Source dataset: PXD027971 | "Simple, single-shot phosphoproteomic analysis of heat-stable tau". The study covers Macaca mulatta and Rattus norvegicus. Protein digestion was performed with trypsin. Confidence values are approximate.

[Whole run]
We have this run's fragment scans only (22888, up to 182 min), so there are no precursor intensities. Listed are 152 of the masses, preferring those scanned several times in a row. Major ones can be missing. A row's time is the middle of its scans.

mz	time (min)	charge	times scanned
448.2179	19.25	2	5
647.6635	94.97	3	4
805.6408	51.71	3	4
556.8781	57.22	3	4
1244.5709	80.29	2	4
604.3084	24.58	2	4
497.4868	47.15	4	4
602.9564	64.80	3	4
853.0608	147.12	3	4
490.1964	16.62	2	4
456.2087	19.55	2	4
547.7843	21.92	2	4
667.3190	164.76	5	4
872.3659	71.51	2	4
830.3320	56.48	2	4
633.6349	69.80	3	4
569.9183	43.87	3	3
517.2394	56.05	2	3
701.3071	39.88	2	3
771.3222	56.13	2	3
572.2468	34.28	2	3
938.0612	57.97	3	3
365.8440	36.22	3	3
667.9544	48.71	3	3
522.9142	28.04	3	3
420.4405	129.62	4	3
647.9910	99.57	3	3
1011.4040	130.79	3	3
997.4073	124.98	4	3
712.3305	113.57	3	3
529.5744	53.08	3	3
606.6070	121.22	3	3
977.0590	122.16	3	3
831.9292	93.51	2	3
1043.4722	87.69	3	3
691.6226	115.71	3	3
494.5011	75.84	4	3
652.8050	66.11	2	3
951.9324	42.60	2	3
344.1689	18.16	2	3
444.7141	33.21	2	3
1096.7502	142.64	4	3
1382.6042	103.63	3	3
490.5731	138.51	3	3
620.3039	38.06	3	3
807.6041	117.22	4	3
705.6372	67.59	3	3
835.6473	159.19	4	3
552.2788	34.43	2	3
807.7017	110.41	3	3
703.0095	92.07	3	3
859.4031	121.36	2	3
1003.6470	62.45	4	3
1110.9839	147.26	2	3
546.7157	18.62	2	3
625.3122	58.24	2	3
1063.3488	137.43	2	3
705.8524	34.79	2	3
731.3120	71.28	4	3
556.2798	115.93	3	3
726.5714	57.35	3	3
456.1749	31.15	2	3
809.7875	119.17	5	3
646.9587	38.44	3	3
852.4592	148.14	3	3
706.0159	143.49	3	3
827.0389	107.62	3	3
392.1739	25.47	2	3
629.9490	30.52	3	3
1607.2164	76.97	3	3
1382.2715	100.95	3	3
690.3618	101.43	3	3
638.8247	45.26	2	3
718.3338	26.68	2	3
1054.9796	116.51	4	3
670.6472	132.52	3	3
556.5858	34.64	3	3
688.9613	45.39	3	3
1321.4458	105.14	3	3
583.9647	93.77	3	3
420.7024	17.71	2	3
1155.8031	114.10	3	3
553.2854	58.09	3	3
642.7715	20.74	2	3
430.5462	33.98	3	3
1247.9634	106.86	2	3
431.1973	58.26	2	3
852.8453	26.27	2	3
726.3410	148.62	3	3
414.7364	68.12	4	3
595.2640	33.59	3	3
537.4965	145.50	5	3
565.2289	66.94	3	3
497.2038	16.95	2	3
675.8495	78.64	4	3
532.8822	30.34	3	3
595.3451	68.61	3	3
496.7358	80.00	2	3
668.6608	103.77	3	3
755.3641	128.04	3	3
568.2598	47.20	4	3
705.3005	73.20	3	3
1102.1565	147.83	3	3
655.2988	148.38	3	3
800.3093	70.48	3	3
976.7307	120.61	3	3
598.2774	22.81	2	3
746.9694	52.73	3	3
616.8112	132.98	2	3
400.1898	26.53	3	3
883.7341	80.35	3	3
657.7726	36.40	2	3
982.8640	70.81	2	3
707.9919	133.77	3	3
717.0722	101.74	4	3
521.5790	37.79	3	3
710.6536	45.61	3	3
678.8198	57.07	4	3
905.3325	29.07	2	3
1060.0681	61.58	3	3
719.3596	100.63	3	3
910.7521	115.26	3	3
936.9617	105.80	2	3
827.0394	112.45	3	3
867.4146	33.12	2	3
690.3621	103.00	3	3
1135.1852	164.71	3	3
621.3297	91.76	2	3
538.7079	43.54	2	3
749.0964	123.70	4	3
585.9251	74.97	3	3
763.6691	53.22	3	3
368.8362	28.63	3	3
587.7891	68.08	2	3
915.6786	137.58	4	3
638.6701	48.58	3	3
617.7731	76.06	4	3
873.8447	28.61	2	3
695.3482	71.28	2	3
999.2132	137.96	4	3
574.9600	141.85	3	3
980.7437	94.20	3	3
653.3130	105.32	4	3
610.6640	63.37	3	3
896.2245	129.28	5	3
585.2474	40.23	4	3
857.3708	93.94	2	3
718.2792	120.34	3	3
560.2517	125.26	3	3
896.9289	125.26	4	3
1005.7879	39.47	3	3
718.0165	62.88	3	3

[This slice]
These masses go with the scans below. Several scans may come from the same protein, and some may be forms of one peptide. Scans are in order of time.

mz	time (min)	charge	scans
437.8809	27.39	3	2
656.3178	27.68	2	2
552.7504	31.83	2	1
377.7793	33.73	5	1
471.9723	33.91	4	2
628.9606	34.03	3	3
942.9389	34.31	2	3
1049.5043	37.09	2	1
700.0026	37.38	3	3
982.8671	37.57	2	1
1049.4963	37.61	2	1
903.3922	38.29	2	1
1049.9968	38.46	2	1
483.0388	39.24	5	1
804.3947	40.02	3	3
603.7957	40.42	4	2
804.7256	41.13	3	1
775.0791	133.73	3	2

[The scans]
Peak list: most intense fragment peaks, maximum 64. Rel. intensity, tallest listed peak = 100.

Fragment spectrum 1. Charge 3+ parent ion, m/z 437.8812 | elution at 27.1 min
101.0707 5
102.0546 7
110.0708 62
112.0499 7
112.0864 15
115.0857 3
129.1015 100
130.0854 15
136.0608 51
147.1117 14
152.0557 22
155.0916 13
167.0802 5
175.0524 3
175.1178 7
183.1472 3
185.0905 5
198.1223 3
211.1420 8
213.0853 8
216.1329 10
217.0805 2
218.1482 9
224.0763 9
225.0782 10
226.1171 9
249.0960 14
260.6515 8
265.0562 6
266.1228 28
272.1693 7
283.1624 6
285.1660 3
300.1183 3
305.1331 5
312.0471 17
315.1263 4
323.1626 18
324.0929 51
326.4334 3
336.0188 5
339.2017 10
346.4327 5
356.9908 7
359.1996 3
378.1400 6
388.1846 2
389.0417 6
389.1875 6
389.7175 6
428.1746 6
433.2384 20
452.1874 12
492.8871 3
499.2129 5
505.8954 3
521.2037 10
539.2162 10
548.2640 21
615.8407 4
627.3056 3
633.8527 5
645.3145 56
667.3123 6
Best match: HQGESKPDSQAK
Assignment confidence: confident, 99%
Other candidates: -
Ion assignments:
  101.0707 Imm-Q
  102.0546 Imm-E
  110.0708 Imm-H
  129.1015 y1-18
  130.0854 y1-17
  147.1117 y1
  218.1482 y2
  249.0960 b2-17
  266.1228 b2
  300.1183 internal-PDS
  305.1331 b3-18
  315.1263 internal-QGE
  323.1626 y6(2+)
  428.1746 internal-PDSQ
  433.2384 y4
  452.1874 b4
  499.2129 internal-PDSQA
  521.2037 b5-18
  539.2162 b5
  548.2640 y5
  627.3056 y6-18
  645.3145 y6
  667.3123 b6

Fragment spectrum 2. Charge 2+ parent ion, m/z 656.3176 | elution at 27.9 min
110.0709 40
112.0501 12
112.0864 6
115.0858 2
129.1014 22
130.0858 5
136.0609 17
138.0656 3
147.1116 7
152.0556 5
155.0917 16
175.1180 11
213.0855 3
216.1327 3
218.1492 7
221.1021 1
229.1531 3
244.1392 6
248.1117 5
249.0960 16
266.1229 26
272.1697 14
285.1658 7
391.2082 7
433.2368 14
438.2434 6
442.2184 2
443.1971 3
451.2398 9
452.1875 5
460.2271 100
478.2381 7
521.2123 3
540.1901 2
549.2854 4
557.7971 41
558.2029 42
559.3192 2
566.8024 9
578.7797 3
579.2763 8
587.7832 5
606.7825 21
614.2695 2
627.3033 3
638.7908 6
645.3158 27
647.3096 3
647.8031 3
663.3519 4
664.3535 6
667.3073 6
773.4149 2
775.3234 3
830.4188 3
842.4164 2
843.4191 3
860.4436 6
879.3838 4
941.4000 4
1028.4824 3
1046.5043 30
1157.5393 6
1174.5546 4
The same neutral mass as scan 1, in a different charge state. The peaks in common include scan 1's b2, b4, b6, y1, y2, y4 and y6.
Best match: HQGESKPDSQAK
Assignment confidence: confident, 99%
Other candidates: -
Ion assignments:
  110.0709 Imm-H
  129.1014 y1-18
  130.0858 y1-17
  147.1116 y1
  218.1492 y2
  248.1117 b2-18
  249.0960 b2-17
  266.1229 b2
  433.2368 y4
  452.1875 b4
  521.2123 b5-18
  578.7797 y11-18(2+)
  579.2763 y11-17(2+)
  587.7832 y11(2+)
  627.3033 y6-18
  645.3158 y6
  647.3096 parent-18(2+)
  647.8031 parent-17(2+)
  667.3073 b6
  773.4149 y7
  842.4164 y8-18
  843.4191 y8-17
  860.4436 y8
  879.3838 b8
  1028.4824 y10-18
  1046.5043 y10
  1157.5393 y11-17
  1174.5546 y11

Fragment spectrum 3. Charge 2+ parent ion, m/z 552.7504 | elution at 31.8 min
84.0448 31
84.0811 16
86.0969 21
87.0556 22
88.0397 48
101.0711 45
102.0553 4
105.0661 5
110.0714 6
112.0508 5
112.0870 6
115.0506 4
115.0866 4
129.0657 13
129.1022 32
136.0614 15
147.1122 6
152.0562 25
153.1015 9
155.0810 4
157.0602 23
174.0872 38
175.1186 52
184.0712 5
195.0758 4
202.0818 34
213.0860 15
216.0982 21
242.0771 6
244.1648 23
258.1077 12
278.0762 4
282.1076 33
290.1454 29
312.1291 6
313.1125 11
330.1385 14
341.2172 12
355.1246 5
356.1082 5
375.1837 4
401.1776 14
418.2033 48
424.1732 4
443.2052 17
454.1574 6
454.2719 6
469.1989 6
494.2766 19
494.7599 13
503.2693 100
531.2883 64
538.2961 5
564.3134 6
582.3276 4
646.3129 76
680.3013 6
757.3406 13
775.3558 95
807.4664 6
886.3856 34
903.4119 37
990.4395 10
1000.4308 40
Best match: NSQEDLQDR
Assignment confidence: confident, 99%
Other candidates: -
Ion assignments:
  84.0448 Imm-E-18
  86.0969 Imm-L/I
  87.0556 a1
  88.0397 Imm-D
  101.0711 Imm-Q
  102.0553 Imm-E
  112.0870 Imm-R-17
  174.0872 a2
  175.1186 y1
  184.0712 b2-18
  202.0818 b2
  216.0982 internal-SQ
  258.1077 internal-QE
  290.1454 y2
  312.1291 b3-18
  313.1125 b3-17
  330.1385 b3
  401.1776 y3-17
  418.2033 y3
  443.2052 y7-18(2+)
  531.2883 y4
  646.3129 y5
  757.3406 y6-18
  775.3558 y6
  886.3856 y7-17
  903.4119 y7
  990.4395 y8

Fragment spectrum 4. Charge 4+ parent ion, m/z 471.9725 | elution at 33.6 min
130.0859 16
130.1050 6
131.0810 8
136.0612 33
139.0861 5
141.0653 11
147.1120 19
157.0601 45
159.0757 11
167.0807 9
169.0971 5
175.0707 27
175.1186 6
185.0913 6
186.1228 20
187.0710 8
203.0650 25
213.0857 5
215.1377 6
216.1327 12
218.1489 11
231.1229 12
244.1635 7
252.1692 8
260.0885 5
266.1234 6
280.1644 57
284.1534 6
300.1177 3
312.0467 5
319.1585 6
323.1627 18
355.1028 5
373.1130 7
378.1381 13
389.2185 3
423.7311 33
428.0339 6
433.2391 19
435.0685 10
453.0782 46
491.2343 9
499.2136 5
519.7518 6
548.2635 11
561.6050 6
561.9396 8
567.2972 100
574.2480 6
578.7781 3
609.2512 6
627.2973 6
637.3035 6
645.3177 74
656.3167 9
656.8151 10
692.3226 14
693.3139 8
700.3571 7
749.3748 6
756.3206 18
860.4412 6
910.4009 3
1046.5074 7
Against scan 1, the neutral mass is about 573.24 Da heavier. The peaks in common include that scan's y1, y2, y4, y5, y6 and y6(2+).
Best match: SDGEGKHQGESKPDSQAK
Assignment confidence: confident, 99%
Other candidates: -
Ion assignments:
  130.0859 y1-17
  147.1120 y1
  175.0707 a2
  203.0650 b2
  218.1489 y2
  260.0885 b3
  266.1234 y5-17(2+)
  300.1177 internal-PDS
  323.1627 y6(2+)
  433.2391 y4
  499.2136 internal-PDSQA
  548.2635 y5
  561.6050 y16(3+)
  561.9396 y16(3+) 13C
  574.2480 b6
  578.7781 y11-18(2+)
  645.3177 y6
  656.3167 y12(2+)
  656.8151 y12(2+) 13C
  860.4412 y8
  1046.5074 y10

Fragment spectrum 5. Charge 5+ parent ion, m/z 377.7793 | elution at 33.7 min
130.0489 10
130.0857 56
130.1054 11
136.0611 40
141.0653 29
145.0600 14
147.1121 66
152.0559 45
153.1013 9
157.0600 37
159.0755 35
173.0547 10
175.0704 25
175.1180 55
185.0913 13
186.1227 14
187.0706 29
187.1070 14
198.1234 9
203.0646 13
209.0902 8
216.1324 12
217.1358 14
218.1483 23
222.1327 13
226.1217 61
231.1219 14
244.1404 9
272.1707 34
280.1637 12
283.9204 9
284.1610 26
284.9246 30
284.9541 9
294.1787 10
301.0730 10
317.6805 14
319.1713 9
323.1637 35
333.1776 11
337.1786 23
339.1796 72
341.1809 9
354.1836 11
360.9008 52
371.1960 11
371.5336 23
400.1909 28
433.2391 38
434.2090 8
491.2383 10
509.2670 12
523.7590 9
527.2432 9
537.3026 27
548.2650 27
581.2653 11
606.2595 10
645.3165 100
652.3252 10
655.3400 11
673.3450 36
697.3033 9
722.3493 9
The same neutral mass as scan 4, at another charge and at about the same time. Recurring here: that scan's b2, y1, y2, y4, y5, y6 and y6(2+).
Best match: SDGEGKHQGESKPDSQAK
Assignment confidence: probable, 90%
Other candidates: -
Ion assignments:
  130.0857 y1-17
  147.1121 y1
  175.0704 a2
  203.0646 b2
  218.1483 y2
  323.1637 y6(2+)
  341.1809 internal-KPD
  433.2391 y4
  523.7590 y10(2+)
  548.2650 y5
  645.3165 y6

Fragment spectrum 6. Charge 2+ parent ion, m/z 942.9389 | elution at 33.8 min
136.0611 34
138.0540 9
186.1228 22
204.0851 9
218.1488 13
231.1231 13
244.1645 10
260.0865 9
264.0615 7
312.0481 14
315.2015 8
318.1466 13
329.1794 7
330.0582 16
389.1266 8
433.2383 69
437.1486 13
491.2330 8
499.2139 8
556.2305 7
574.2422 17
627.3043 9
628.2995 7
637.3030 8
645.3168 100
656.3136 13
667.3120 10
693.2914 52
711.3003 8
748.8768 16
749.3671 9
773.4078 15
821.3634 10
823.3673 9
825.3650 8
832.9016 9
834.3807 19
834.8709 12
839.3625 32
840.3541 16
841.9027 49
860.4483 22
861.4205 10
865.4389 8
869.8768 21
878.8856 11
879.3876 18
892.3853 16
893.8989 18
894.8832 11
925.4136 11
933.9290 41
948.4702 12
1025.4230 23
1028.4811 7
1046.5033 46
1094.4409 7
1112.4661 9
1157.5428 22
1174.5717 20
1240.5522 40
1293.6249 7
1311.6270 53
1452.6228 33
The same neutral mass as scan 4, in a different charge state and at about the same time. Shared peaks include that scan's b3, b6, y2, y4, y6, y8, y10 and y12(2+).
Best match: SDGEGKHQGESKPDSQAK
Assignment confidence: confident, 99%
Other candidates: -
Ion assignments:
  186.1228 internal-GK
  218.1488 y2
  260.0865 b3
  329.1794 y3-17
  389.1266 b4
  433.2383 y4
  499.2139 internal-PDSQA
  556.2305 b6-18
  574.2422 b6
  627.3043 y6-18
  628.2995 y6-17
  645.3168 y6
  656.3136 y12(2+)
  693.2914 b7-18
  711.3003 b7
  748.8768 y14(2+)
  773.4078 y7
  821.3634 b8-18
  825.3650 b16-18(2+)
  832.9016 y16-18(2+)
  839.3625 b8
  841.9027 y16(2+)
  860.4483 y8
  869.8768 b17(2+)
  933.9290 parent-18(2+)
  1025.4230 b10
  1028.4811 y10-18
  1046.5033 y10
  1094.4409 b11-18
  1112.4661 b11
  1157.5428 y11-17
  1174.5717 y11
  1240.5522 b12
  1293.6249 y12-18
  1311.6270 y12
  1452.6228 b14

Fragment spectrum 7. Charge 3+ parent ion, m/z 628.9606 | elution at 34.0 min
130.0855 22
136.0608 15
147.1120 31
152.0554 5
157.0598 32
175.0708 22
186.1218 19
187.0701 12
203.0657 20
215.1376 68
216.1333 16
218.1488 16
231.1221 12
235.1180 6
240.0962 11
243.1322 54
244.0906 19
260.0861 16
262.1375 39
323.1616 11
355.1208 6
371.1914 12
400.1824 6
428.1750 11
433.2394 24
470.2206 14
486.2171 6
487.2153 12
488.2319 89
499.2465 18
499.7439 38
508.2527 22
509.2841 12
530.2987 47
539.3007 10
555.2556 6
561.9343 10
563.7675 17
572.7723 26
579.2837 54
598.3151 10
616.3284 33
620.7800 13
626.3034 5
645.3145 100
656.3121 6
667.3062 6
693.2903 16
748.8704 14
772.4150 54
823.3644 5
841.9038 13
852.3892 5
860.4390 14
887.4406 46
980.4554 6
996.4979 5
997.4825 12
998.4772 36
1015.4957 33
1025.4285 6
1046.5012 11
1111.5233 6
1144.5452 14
Same neutral mass as scan 5, at another charge and at about the same time. The peaks in common include that scan's b2, y1, y2, y4, y6 and y6(2+).
Best match: SDGEGKHQGESKPDSQAK
Assignment confidence: confident, 99%
Other candidates: -
Ion assignments:
  130.0855 y1-17
  147.1120 y1
  175.0708 a2
  203.0657 b2
  218.1488 y2
  244.0906 internal-GEG
  260.0861 b3
  323.1616 y6(2+)
  428.1750 internal-PDSQ
  433.2394 y4
  579.2837 y11-17(2+)
  620.7800 b12(2+)
  645.3145 y6
  656.3121 y12(2+)
  693.2903 b7-18
  748.8704 y14(2+)
  841.9038 y16(2+)
  860.4390 y8
  1025.4285 b10
  1046.5012 y10

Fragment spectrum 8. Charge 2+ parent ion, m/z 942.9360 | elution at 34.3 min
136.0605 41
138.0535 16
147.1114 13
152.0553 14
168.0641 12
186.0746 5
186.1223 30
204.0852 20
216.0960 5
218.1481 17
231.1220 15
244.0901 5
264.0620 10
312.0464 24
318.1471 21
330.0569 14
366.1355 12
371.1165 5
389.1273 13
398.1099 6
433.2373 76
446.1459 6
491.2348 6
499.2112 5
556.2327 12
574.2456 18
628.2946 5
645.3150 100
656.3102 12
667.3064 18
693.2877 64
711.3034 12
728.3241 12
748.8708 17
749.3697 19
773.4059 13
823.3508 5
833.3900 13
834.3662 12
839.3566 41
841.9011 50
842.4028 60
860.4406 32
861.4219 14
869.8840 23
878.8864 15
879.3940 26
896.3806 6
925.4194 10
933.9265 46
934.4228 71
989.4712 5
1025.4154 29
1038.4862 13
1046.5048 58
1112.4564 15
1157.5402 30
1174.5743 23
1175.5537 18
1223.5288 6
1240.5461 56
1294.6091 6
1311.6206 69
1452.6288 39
Same neutral mass as scan 7, at another charge and at about the same time. Shared peaks include scan 7's y2, y4, y6, y8, y10, y12(2+), y14(2+) and y16(2+).
Best match: SDGEGKHQGESKPDSQAK
Assignment confidence: confident, 99%
Other candidates: -
Ion assignments:
  147.1114 y1
  186.1223 internal-GK
  216.0960 internal-SQ
  218.1481 y2
  244.0901 internal-GEG
  371.1165 b4-18
  389.1273 b4
  433.2373 y4
  446.1459 b5
  499.2112 internal-PDSQA
  556.2327 b6-18
  574.2456 b6
  628.2946 y6-17
  645.3150 y6
  656.3102 y12(2+)
  693.2877 b7-18
  711.3034 b7
  748.8708 y14(2+)
  749.3697 y14(2+) 13C
  773.4059 y7
  833.3900 y16-17(2+)
  834.3662 b16(2+)
  839.3566 b8
  841.9011 y16(2+)
  842.4028 y16(2+) 13C
  860.4406 y8
  869.8840 b17(2+)
  896.3806 b9
  933.9265 parent-18(2+)
  934.4228 parent-17(2+)
  989.4712 y9
  1025.4154 b10
  1046.5048 y10
  1112.4564 b11
  1157.5402 y11-17
  1174.5743 y11
  1223.5288 b12-17
  1240.5461 b12
  1294.6091 y12-17
  1311.6206 y12
  1452.6288 b14

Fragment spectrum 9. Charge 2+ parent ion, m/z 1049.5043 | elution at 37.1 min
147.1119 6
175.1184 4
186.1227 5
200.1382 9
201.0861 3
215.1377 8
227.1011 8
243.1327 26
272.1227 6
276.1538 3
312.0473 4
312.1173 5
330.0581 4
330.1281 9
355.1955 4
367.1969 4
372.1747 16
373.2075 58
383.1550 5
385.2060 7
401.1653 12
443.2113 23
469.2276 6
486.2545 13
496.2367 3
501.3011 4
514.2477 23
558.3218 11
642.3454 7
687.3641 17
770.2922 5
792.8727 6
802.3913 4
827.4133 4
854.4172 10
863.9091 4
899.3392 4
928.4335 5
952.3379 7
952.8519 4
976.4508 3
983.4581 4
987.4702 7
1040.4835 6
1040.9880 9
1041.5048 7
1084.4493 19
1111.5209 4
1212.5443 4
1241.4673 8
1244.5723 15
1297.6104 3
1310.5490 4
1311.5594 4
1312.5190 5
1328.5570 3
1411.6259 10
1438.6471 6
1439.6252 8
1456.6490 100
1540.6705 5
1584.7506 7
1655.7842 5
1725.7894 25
Best match: LEEAAKPDEQGQDEGKPEK
Assignment confidence: confident, 99%
Other candidates: -
Ion assignments:
  147.1119 y1
  186.1227 internal-GK
  200.1382 internal-AK
  201.0861 internal-EA
  215.1377 a2
  227.1011 internal-PE
  243.1327 b2
  272.1227 internal-EAA
  276.1538 y2
  312.1173 internal-EEA-18
  330.1281 internal-EEA
  355.1955 y3-18
  372.1747 b3
  373.2075 y3
  401.1653 internal-EEAA
  443.2113 b4
  486.2545 a5
  496.2367 b5-18
  501.3011 y4
  514.2477 b5
  558.3218 y5
  642.3454 b6
  687.3641 y6
  792.8727 y14(2+)
  802.3913 y7
  854.4172 b8
  863.9091 y16(2+)
  928.4335 y17(2+)
  976.4508 b18(2+)
  983.4581 b9
  987.4702 y9
  1040.4835 parent-18(2+)
  1040.9880 parent-17(2+)
  1111.5209 b10
  1244.5723 y11
  1411.6259 b13
  1438.6471 y13-18
  1439.6252 y13-17
  1456.6490 y13
  1540.6705 b14
  1584.7506 y14
  1655.7842 y15
  1725.7894 b16

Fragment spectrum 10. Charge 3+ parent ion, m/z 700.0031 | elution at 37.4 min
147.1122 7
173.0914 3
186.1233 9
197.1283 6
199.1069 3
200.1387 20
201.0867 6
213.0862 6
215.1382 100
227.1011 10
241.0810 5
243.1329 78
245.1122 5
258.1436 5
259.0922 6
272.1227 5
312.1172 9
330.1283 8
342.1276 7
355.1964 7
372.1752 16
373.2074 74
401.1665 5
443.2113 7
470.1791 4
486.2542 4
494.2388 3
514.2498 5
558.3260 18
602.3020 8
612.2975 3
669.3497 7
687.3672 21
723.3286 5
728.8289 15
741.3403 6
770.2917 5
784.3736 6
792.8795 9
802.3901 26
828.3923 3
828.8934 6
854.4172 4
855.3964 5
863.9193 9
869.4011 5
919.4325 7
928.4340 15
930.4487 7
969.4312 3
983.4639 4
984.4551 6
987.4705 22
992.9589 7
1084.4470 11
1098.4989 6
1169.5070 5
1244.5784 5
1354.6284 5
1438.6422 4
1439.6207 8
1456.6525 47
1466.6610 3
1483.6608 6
Same neutral mass as scan 9, in a different charge state and at about the same time. Shared peaks include scan 9's y6, y7, y9, y11, y13, y14(2+), y16(2+) and y17(2+).
Best match: LEEAAKPDEQGQDEGKPEK
Assignment confidence: confident, 99%
Other candidates: -
Ion assignments:
  147.1122 y1
  173.0914 internal-EA-28
  186.1233 internal-GK
  199.1069 internal-PE-28
  200.1387 internal-AK
  201.0867 internal-EA
  213.0862 internal-PD
  215.1382 a2
  227.1011 internal-PE
  241.0810 internal-EE-18
  243.1329 b2
  258.1436 y2-18
  259.0922 internal-EE
  272.1227 internal-EAA
  312.1172 internal-EEA-18
  330.1283 internal-EEA
  342.1276 internal-PDE
  355.1964 y3-18
  372.1752 b3
  373.2074 y3
  401.1665 internal-EEAA
  443.2113 b4
  486.2542 a5
  494.2388 y9(2+)
  514.2498 b5
  558.3260 y5
  669.3497 y6-18
  687.3672 y6
  728.8289 y13(2+)
  784.3736 y7-18
  792.8795 y14(2+)
  802.3901 y7
  828.3923 y15(2+)
  854.4172 b8
  855.3964 y16-17(2+)
  863.9193 y16(2+)
  919.4325 y17-18(2+)
  928.4340 y17(2+)
  930.4487 y8
  983.4639 b9
  987.4705 y9
  992.9589 y18(2+)
  1098.4989 y10-17
  1244.5784 y11
  1438.6422 y13-18
  1439.6207 y13-17
  1456.6525 y13

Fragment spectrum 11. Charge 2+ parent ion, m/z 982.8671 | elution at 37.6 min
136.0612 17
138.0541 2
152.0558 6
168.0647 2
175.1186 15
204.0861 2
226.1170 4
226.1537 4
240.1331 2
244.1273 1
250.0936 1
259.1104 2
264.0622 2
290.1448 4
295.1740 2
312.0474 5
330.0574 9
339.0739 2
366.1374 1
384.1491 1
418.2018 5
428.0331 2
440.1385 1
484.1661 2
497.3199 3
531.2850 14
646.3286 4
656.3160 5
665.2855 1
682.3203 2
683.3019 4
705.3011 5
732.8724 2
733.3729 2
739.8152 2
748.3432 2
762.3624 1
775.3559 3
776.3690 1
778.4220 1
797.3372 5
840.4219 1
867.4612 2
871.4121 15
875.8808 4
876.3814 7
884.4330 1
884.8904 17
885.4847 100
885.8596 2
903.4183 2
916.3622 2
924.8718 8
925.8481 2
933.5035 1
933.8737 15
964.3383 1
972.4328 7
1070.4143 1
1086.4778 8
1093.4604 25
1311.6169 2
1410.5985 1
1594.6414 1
Compared with scan 3, this peptide measures about 860.23 Da heavier. Recurring here: that scan's y1, y2, y3, y4, y6 and y7.
Best match: GTDDS(ph)PKNS(ph)QEDLQDR
Assignment confidence: confident, 98%
Other candidates: -
Ion assignments:
  175.1186 y1
  290.1448 y2
  418.2018 y3
  531.2850 y4
  656.3160 y11-98(2+)
  683.3019 b7-98
  705.3011 y11(2+)
  739.8152 y12-98(2+)
  775.3559 y6
  797.3372 b8-98
  903.4183 y7
  933.8737 parent-98(2+)
  964.3383 b9-98
  972.4328 y8-98
  1070.4143 y8
  1086.4778 y9-98
  1311.6169 y11-98

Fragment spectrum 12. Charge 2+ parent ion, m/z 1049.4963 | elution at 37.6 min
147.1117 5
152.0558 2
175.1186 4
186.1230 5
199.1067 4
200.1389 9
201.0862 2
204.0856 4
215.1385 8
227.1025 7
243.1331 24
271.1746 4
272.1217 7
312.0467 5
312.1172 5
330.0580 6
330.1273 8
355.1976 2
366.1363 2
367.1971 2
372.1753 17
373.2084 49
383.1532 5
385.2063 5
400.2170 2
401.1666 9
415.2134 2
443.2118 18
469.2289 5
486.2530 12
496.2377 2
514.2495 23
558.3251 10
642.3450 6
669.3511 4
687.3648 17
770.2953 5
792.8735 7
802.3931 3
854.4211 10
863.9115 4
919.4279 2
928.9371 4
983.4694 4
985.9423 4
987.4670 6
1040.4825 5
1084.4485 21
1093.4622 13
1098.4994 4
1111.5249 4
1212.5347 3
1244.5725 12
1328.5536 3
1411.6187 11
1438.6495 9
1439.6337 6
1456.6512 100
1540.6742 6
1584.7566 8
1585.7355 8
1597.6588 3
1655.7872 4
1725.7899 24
Same neutral mass as scan 10, in a different charge state and at about the same time. Recurring here: scan 10's y5, y6, y7, y9, y11, y13, y14(2+) and y16(2+).
Best match: LEEAAKPDEQGQDEGKPEK
Assignment confidence: confident, 99%
Other candidates: -
Ion assignments:
  147.1117 y1
  186.1230 internal-GK
  199.1067 internal-PE-28
  200.1389 internal-AK
  201.0862 internal-EA
  215.1385 a2
  227.1025 internal-PE
  243.1331 b2
  271.1746 internal-AAK
  272.1217 internal-EAA
  312.1172 internal-EEA-18
  330.1273 internal-EEA
  355.1976 y3-18
  372.1753 b3
  373.2084 y3
  400.2170 internal-EAAK
  401.1666 internal-EEAA
  443.2118 b4
  486.2530 a5
  496.2377 b5-18
  514.2495 b5
  558.3251 y5
  642.3450 b6
  669.3511 y6-18
  687.3648 y6
  792.8735 y14(2+)
  802.3931 y7
  854.4211 b8
  863.9115 y16(2+)
  919.4279 y17-18(2+)
  983.4694 b9
  987.4670 y9
  1040.4825 parent-18(2+)
  1098.4994 y10-17
  1111.5249 b10
  1244.5725 y11
  1411.6187 b13
  1438.6495 y13-18
  1439.6337 y13-17
  1456.6512 y13
  1540.6742 b14
  1584.7566 y14
  1655.7872 y15
  1725.7899 b16

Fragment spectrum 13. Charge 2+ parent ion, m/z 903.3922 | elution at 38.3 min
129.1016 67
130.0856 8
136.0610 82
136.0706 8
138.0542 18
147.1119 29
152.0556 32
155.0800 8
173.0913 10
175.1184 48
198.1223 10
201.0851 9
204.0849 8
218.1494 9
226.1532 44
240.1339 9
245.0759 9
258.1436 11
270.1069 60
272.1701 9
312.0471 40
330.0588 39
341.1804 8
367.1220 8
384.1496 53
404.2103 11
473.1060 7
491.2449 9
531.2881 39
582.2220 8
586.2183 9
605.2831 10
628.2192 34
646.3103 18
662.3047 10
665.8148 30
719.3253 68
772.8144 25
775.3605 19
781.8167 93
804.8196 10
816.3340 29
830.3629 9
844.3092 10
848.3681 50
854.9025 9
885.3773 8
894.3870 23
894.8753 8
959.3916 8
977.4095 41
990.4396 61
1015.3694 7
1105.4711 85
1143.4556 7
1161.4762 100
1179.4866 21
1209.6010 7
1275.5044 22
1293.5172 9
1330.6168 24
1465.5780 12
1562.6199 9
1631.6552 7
Compared with scan 11, the neutral mass is about 158.95 Da lighter. Shared peaks include that scan's y1, y4 and y6.
Best match: GTDDSPKN(deam)SQEDLQDR
Assignment confidence: probable, 90%
Other candidates: -
Ion assignments:
  175.1184 y1
  341.1804 internal-PKN(deam)
  531.2881 y4
  646.3103 y5
  665.8148 y11(2+)
  775.3605 y6
  816.3340 b8
  894.3870 parent-18(2+)
  894.8753 parent-17(2+)
  990.4396 y8
  1105.4711 y9
  1143.4556 b11-17
  1275.5044 b12
  1330.6168 y11
  1631.6552 b15

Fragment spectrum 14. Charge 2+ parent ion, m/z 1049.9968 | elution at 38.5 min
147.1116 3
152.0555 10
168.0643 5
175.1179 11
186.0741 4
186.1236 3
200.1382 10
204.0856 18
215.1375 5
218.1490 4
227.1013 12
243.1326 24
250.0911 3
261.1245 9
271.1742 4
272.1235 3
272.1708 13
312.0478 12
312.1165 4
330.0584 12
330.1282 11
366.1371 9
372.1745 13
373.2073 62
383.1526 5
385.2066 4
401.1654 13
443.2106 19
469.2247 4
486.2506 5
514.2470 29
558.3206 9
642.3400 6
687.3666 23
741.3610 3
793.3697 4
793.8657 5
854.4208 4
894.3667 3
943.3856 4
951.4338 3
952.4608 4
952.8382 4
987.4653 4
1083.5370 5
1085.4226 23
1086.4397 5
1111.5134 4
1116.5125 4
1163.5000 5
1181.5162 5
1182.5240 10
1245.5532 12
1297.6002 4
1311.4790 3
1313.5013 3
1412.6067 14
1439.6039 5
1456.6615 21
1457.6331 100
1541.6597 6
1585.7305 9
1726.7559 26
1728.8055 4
Relative to scan 9, this peptide measures about 0.98 Da heavier. Shared peaks include scan 9's b5, b6, b8, y1, y3, y5, y6 and y9. Shifted by that mass: that scan's b13 to 1412.6067, b14 to 1541.6597, b16 to 1726.7559, y11 to 1245.5532, y13 to 1457.6331.
Best match: LEEAAKPDEQ(deam)GQDEGKPEK
Assignment confidence: likely, 75%
Other candidates: LEEAAKPDEQGQ(deam)DEGKPEK, unlikely, 25%
Ion assignments, taking the likeliest candidate:
  147.1116 y1
  186.1236 internal-GK
  200.1382 internal-AK
  215.1375 a2
  227.1013 internal-PE
  243.1326 b2
  271.1742 internal-AAK
  272.1235 internal-EAA
  312.1165 internal-EEA-18
  330.1282 internal-EEA
  372.1745 b3
  373.2073 y3
  401.1654 internal-EEAA
  443.2106 b4
  486.2506 a5
  514.2470 b5
  558.3206 y5
  642.3400 b6
  687.3666 y6
  793.3697 y14(2+)
  793.8657 y14(2+) 13C
  854.4208 b8
  987.4653 y9
  1116.5125 y10
  1245.5532 y11
  1297.6002 b12
  1412.6067 b13
  1439.6039 y13-18
  1457.6331 y13
  1541.6597 b14
  1585.7305 y14
  1726.7559 b16

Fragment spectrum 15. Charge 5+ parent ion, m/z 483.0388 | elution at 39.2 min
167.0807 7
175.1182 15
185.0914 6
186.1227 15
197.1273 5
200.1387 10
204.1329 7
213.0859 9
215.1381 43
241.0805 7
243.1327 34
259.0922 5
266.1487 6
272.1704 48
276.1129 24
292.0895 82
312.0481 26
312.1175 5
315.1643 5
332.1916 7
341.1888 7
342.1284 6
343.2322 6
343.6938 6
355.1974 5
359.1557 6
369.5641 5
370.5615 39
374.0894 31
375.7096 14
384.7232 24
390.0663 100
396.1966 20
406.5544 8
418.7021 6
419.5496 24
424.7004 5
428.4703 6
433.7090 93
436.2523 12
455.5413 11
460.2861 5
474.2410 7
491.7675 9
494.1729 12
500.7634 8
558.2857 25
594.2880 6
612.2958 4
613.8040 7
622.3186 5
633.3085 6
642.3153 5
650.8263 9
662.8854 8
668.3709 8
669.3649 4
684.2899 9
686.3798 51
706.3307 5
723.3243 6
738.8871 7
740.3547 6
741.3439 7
Relative to scan 9, the neutral mass is about 313.16 Da heavier. The peaks in common include that scan's b2. Shifted by that mass: that scan's y1 to 460.2861 (y4 here), y3 to 686.3798 (y6 here).
Best match: LEEAAKPDEQGQDEGKPEKQGK
Assignment confidence: confident, 99%
Other candidates: -
Ion assignments:
  186.1227 y2-18
  204.1329 y2
  215.1381 a2
  243.1327 b2
  315.1643 y3-17
  332.1916 y3
  342.1284 internal-PDE
  343.6938 y6(2+)
  355.1974 internal-KPE
  436.2523 y8(2+)
  460.2861 y4
  491.7675 y9-18(2+)
  558.2857 y10(2+)
  613.8040 y11-17(2+)
  622.3186 y11(2+)
  633.3085 y17(3+)
  642.3153 y12-17(2+)
  650.8263 y12(2+)
  668.3709 y6-18
  686.3798 y6

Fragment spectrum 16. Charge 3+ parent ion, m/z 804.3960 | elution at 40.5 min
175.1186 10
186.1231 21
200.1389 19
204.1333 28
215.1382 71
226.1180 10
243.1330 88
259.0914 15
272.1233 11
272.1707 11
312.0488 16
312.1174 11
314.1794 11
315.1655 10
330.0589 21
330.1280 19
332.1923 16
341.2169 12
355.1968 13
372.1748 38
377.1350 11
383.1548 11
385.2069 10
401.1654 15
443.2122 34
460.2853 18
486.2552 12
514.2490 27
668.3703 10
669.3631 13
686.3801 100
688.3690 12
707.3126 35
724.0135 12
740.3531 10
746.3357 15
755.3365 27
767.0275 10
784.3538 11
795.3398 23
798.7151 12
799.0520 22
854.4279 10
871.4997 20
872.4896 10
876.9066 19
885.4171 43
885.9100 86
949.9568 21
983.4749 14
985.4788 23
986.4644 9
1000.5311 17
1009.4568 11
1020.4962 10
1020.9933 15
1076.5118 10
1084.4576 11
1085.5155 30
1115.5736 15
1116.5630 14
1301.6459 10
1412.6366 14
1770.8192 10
Same neutral mass as scan 15, at another charge. Shared peaks include scan 15's b2, y2, y3, y4 and y6.
Best match: LEEAAKPDEQGQDEGKPEKQGK
Assignment confidence: confident, 99%
Other candidates: -
Ion assignments:
  186.1231 y2-18
  200.1389 internal-AK
  204.1333 y2
  215.1382 a2
  243.1330 b2
  259.0914 internal-EE
  272.1233 internal-EAA
  312.1174 internal-EEA-18
  314.1794 y3-18
  315.1655 y3-17
  330.1280 internal-EEA
  332.1923 y3
  355.1968 internal-KPE
  372.1748 b3
  401.1654 internal-EEAA
  443.2122 b4
  460.2853 y4
  486.2552 a5
  514.2490 b5
  668.3703 y6-18
  669.3631 y6-17
  686.3801 y6
  798.7151 parent-17(3+)
  799.0520 parent-17(3+) 13C
  854.4279 b8
  871.4997 y8
  876.9066 y16-17(2+)
  885.4171 y16(2+)
  983.4749 b9
  1000.5311 y9
  1020.4962 y19(2+)
  1020.9933 y19(2+) 13C
  1076.5118 y20-17(2+)
  1115.5736 y10

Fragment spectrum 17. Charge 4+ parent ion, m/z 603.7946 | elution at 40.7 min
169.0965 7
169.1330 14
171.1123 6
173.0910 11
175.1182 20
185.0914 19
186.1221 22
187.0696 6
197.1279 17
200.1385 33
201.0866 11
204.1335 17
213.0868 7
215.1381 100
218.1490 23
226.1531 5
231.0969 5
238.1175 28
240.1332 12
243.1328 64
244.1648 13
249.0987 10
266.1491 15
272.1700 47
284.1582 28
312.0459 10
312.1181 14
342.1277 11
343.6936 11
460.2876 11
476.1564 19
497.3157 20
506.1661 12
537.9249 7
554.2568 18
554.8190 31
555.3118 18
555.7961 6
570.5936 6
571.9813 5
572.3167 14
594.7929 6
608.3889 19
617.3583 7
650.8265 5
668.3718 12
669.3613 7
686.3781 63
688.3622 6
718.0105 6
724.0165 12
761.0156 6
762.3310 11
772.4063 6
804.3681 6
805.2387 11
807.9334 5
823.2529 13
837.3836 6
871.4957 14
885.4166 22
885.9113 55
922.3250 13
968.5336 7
Compared with scan 16, the neutral mass is about 0.98 Da heavier. Recurring here: scan 16's b2, y2, y4, y6 and y8. Shifted by that mass, divided by the ion's charge: that scan's y16(2+) to 885.9113.
Best match: LEEAAKPDEQ(deam)GQDEGKPEKQGK
Assignment confidence: possible, 50%
Other candidates: LEEAAKPDEQGQDEGKPEKQGK as its M+1 isotope, unlikely, 35%; none of these, unlikely, 15%
Ion assignments, taking the likeliest candidate:
  186.1221 y2-18
  204.1335 y2
  215.1381 a2
  243.1328 b2
  342.1277 internal-PDE
  343.6936 y6(2+)
  460.2876 y4
  650.8265 y12(2+)
  668.3718 y6-18
  669.3613 y6-17
  686.3781 y6
  724.0165 y20(3+)
  762.3310 b14-18(2+)
  837.3836 y15(2+)
  871.4957 y8
  885.9113 y16(2+)

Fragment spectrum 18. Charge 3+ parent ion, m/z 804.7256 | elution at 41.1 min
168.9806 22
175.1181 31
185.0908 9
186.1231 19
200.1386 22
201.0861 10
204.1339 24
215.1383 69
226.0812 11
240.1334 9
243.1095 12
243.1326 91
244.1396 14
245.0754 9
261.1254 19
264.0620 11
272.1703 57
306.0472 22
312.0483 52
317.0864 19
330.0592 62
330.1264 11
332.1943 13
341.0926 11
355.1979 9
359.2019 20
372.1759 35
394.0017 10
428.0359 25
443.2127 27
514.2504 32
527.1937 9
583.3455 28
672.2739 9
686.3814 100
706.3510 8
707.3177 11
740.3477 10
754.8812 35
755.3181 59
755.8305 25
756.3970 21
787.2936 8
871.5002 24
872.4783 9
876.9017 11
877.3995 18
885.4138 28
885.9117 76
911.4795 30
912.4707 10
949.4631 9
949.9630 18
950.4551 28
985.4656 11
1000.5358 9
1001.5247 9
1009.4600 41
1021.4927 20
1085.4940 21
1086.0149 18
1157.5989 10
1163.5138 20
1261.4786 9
Best match: LEEAAKPDEQGQDEGKPEKQGK as its M+1 isotope
Assignment confidence: possible, 60%
Other candidates: LEEAAKPDEQ(deam)GQDEGKPEKQGK, unlikely, 15%; LEEAAKPDEQGQ(deam)DEGKPEKQGK, unlikely, 15%; none of these, unlikely, 10%
Ion assignments, taking the likeliest candidate:
  186.1231 y2-18
  204.1339 y2
  215.1383 a2
  243.1326 b2
  330.1264 internal-EEA
  332.1943 y3
  355.1979 internal-KPE
  372.1759 b3
  443.2127 b4
  514.2504 b5
  686.3814 y6
  871.5002 y8
  876.9017 y16-17(2+)
  877.3995 y16-17(2+) 13C
  885.4138 y16(2+)
  885.9117 y16(2+) 13C
  949.4631 y17(2+)
  949.9630 y17(2+) 13C
  1000.5358 y9

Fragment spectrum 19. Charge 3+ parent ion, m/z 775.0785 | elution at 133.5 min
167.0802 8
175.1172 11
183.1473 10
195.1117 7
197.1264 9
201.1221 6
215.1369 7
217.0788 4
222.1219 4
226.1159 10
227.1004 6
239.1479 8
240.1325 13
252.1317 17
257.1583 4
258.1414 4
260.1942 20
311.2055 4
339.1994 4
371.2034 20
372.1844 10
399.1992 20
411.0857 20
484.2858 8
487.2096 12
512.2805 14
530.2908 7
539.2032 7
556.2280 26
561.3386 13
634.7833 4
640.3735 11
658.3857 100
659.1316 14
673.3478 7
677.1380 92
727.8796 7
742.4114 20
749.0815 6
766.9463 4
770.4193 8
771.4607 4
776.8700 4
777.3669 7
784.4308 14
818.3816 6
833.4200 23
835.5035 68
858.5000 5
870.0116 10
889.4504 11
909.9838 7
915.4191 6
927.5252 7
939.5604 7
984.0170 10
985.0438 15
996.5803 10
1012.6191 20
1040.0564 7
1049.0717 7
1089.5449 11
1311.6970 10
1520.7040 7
Best match: KQDDS(ph)PPRPIIGPALPPGFIK
Assignment confidence: confident, 99%
Other candidates: -
Ion assignments:
  195.1117 internal-PP
  226.1159 internal-GPA
  239.1479 b2-18
  240.1325 b2-17
  252.1317 internal-PPG
  257.1583 b2
  260.1942 y2
  339.1994 internal-IGPA
  372.1844 b3
  399.1992 internal-PPGF
  487.2096 b4
  512.2805 internal-PPGFI
  556.2280 b5-98
  561.3386 y5
  658.3857 y6
  727.8796 b14-98(2+)
  742.4114 parent-98(3+)
  776.8700 b14(2+)
  777.3669 b14(2+) 13C
  784.4308 b15-98(2+)
  833.4200 b15(2+)
  835.5035 y16(2+)
  870.0116 y17-98(2+)
  909.9838 b18-98(2+)
  927.5252 y18-98(2+)
  939.5604 y9
  985.0438 y19-98(2+)
  996.5803 y10
  1040.0564 b20-98(2+)
  1049.0717 y20-98(2+)
  1089.5449 y20-17(2+)

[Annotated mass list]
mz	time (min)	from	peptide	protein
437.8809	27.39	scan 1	HQGESKPDSQAK	Tceal6
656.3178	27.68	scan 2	HQGESKPDSQAK	Tceal6
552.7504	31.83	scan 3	NSQEDLQDR	Tceal6
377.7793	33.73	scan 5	SDGEGKHQGESKPDSQAK	Tceal6
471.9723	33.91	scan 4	SDGEGKHQGESKPDSQAK	Tceal6
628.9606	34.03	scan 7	SDGEGKHQGESKPDSQAK	Tceal6
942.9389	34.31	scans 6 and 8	SDGEGKHQGESKPDSQAK	Tceal6
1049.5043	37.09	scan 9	LEEAAKPDEQGQDEGKPEK	Tceal6
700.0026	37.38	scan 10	LEEAAKPDEQGQDEGKPEK	Tceal6
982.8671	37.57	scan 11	GTDDS(ph)PKNS(ph)QEDLQDR	Tceal6
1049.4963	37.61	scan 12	LEEAAKPDEQGQDEGKPEK	Tceal6
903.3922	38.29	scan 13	GTDDSPKN(deam)SQEDLQDR	Tceal6
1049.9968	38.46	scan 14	LEEAAKPDEQ(deam)GQDEGKPEK (site uncertain)	Tceal6
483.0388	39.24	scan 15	LEEAAKPDEQGQDEGKPEKQGK	Tceal6
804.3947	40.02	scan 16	LEEAAKPDEQGQDEGKPEKQGK	Tceal6
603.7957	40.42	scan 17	LEEAAKPDEQ(deam)GQDEGKPEKQGK (uncertain)	Tceal6
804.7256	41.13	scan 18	LEEAAKPDEQGQDEGKPEKQGK as its M+1 isotope (modification uncertain)	Tceal6
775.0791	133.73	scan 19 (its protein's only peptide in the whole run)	KQDDS(ph)PPRPIIGPALPPGFIK	GPALPP1 (rests on one peptide)

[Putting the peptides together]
- Scans 1, 2, 3, 4, 5, 6, 7, 8, 9, 10, 11, 12, 13, 14, 15, 16, 17 and 18: 6 peptides of Transcription elongation factor A like 3 (Tceal6, M0RBL8, Rattus norvegicus). These scans cover residues 48-87 and 115-130 of its 199 residues.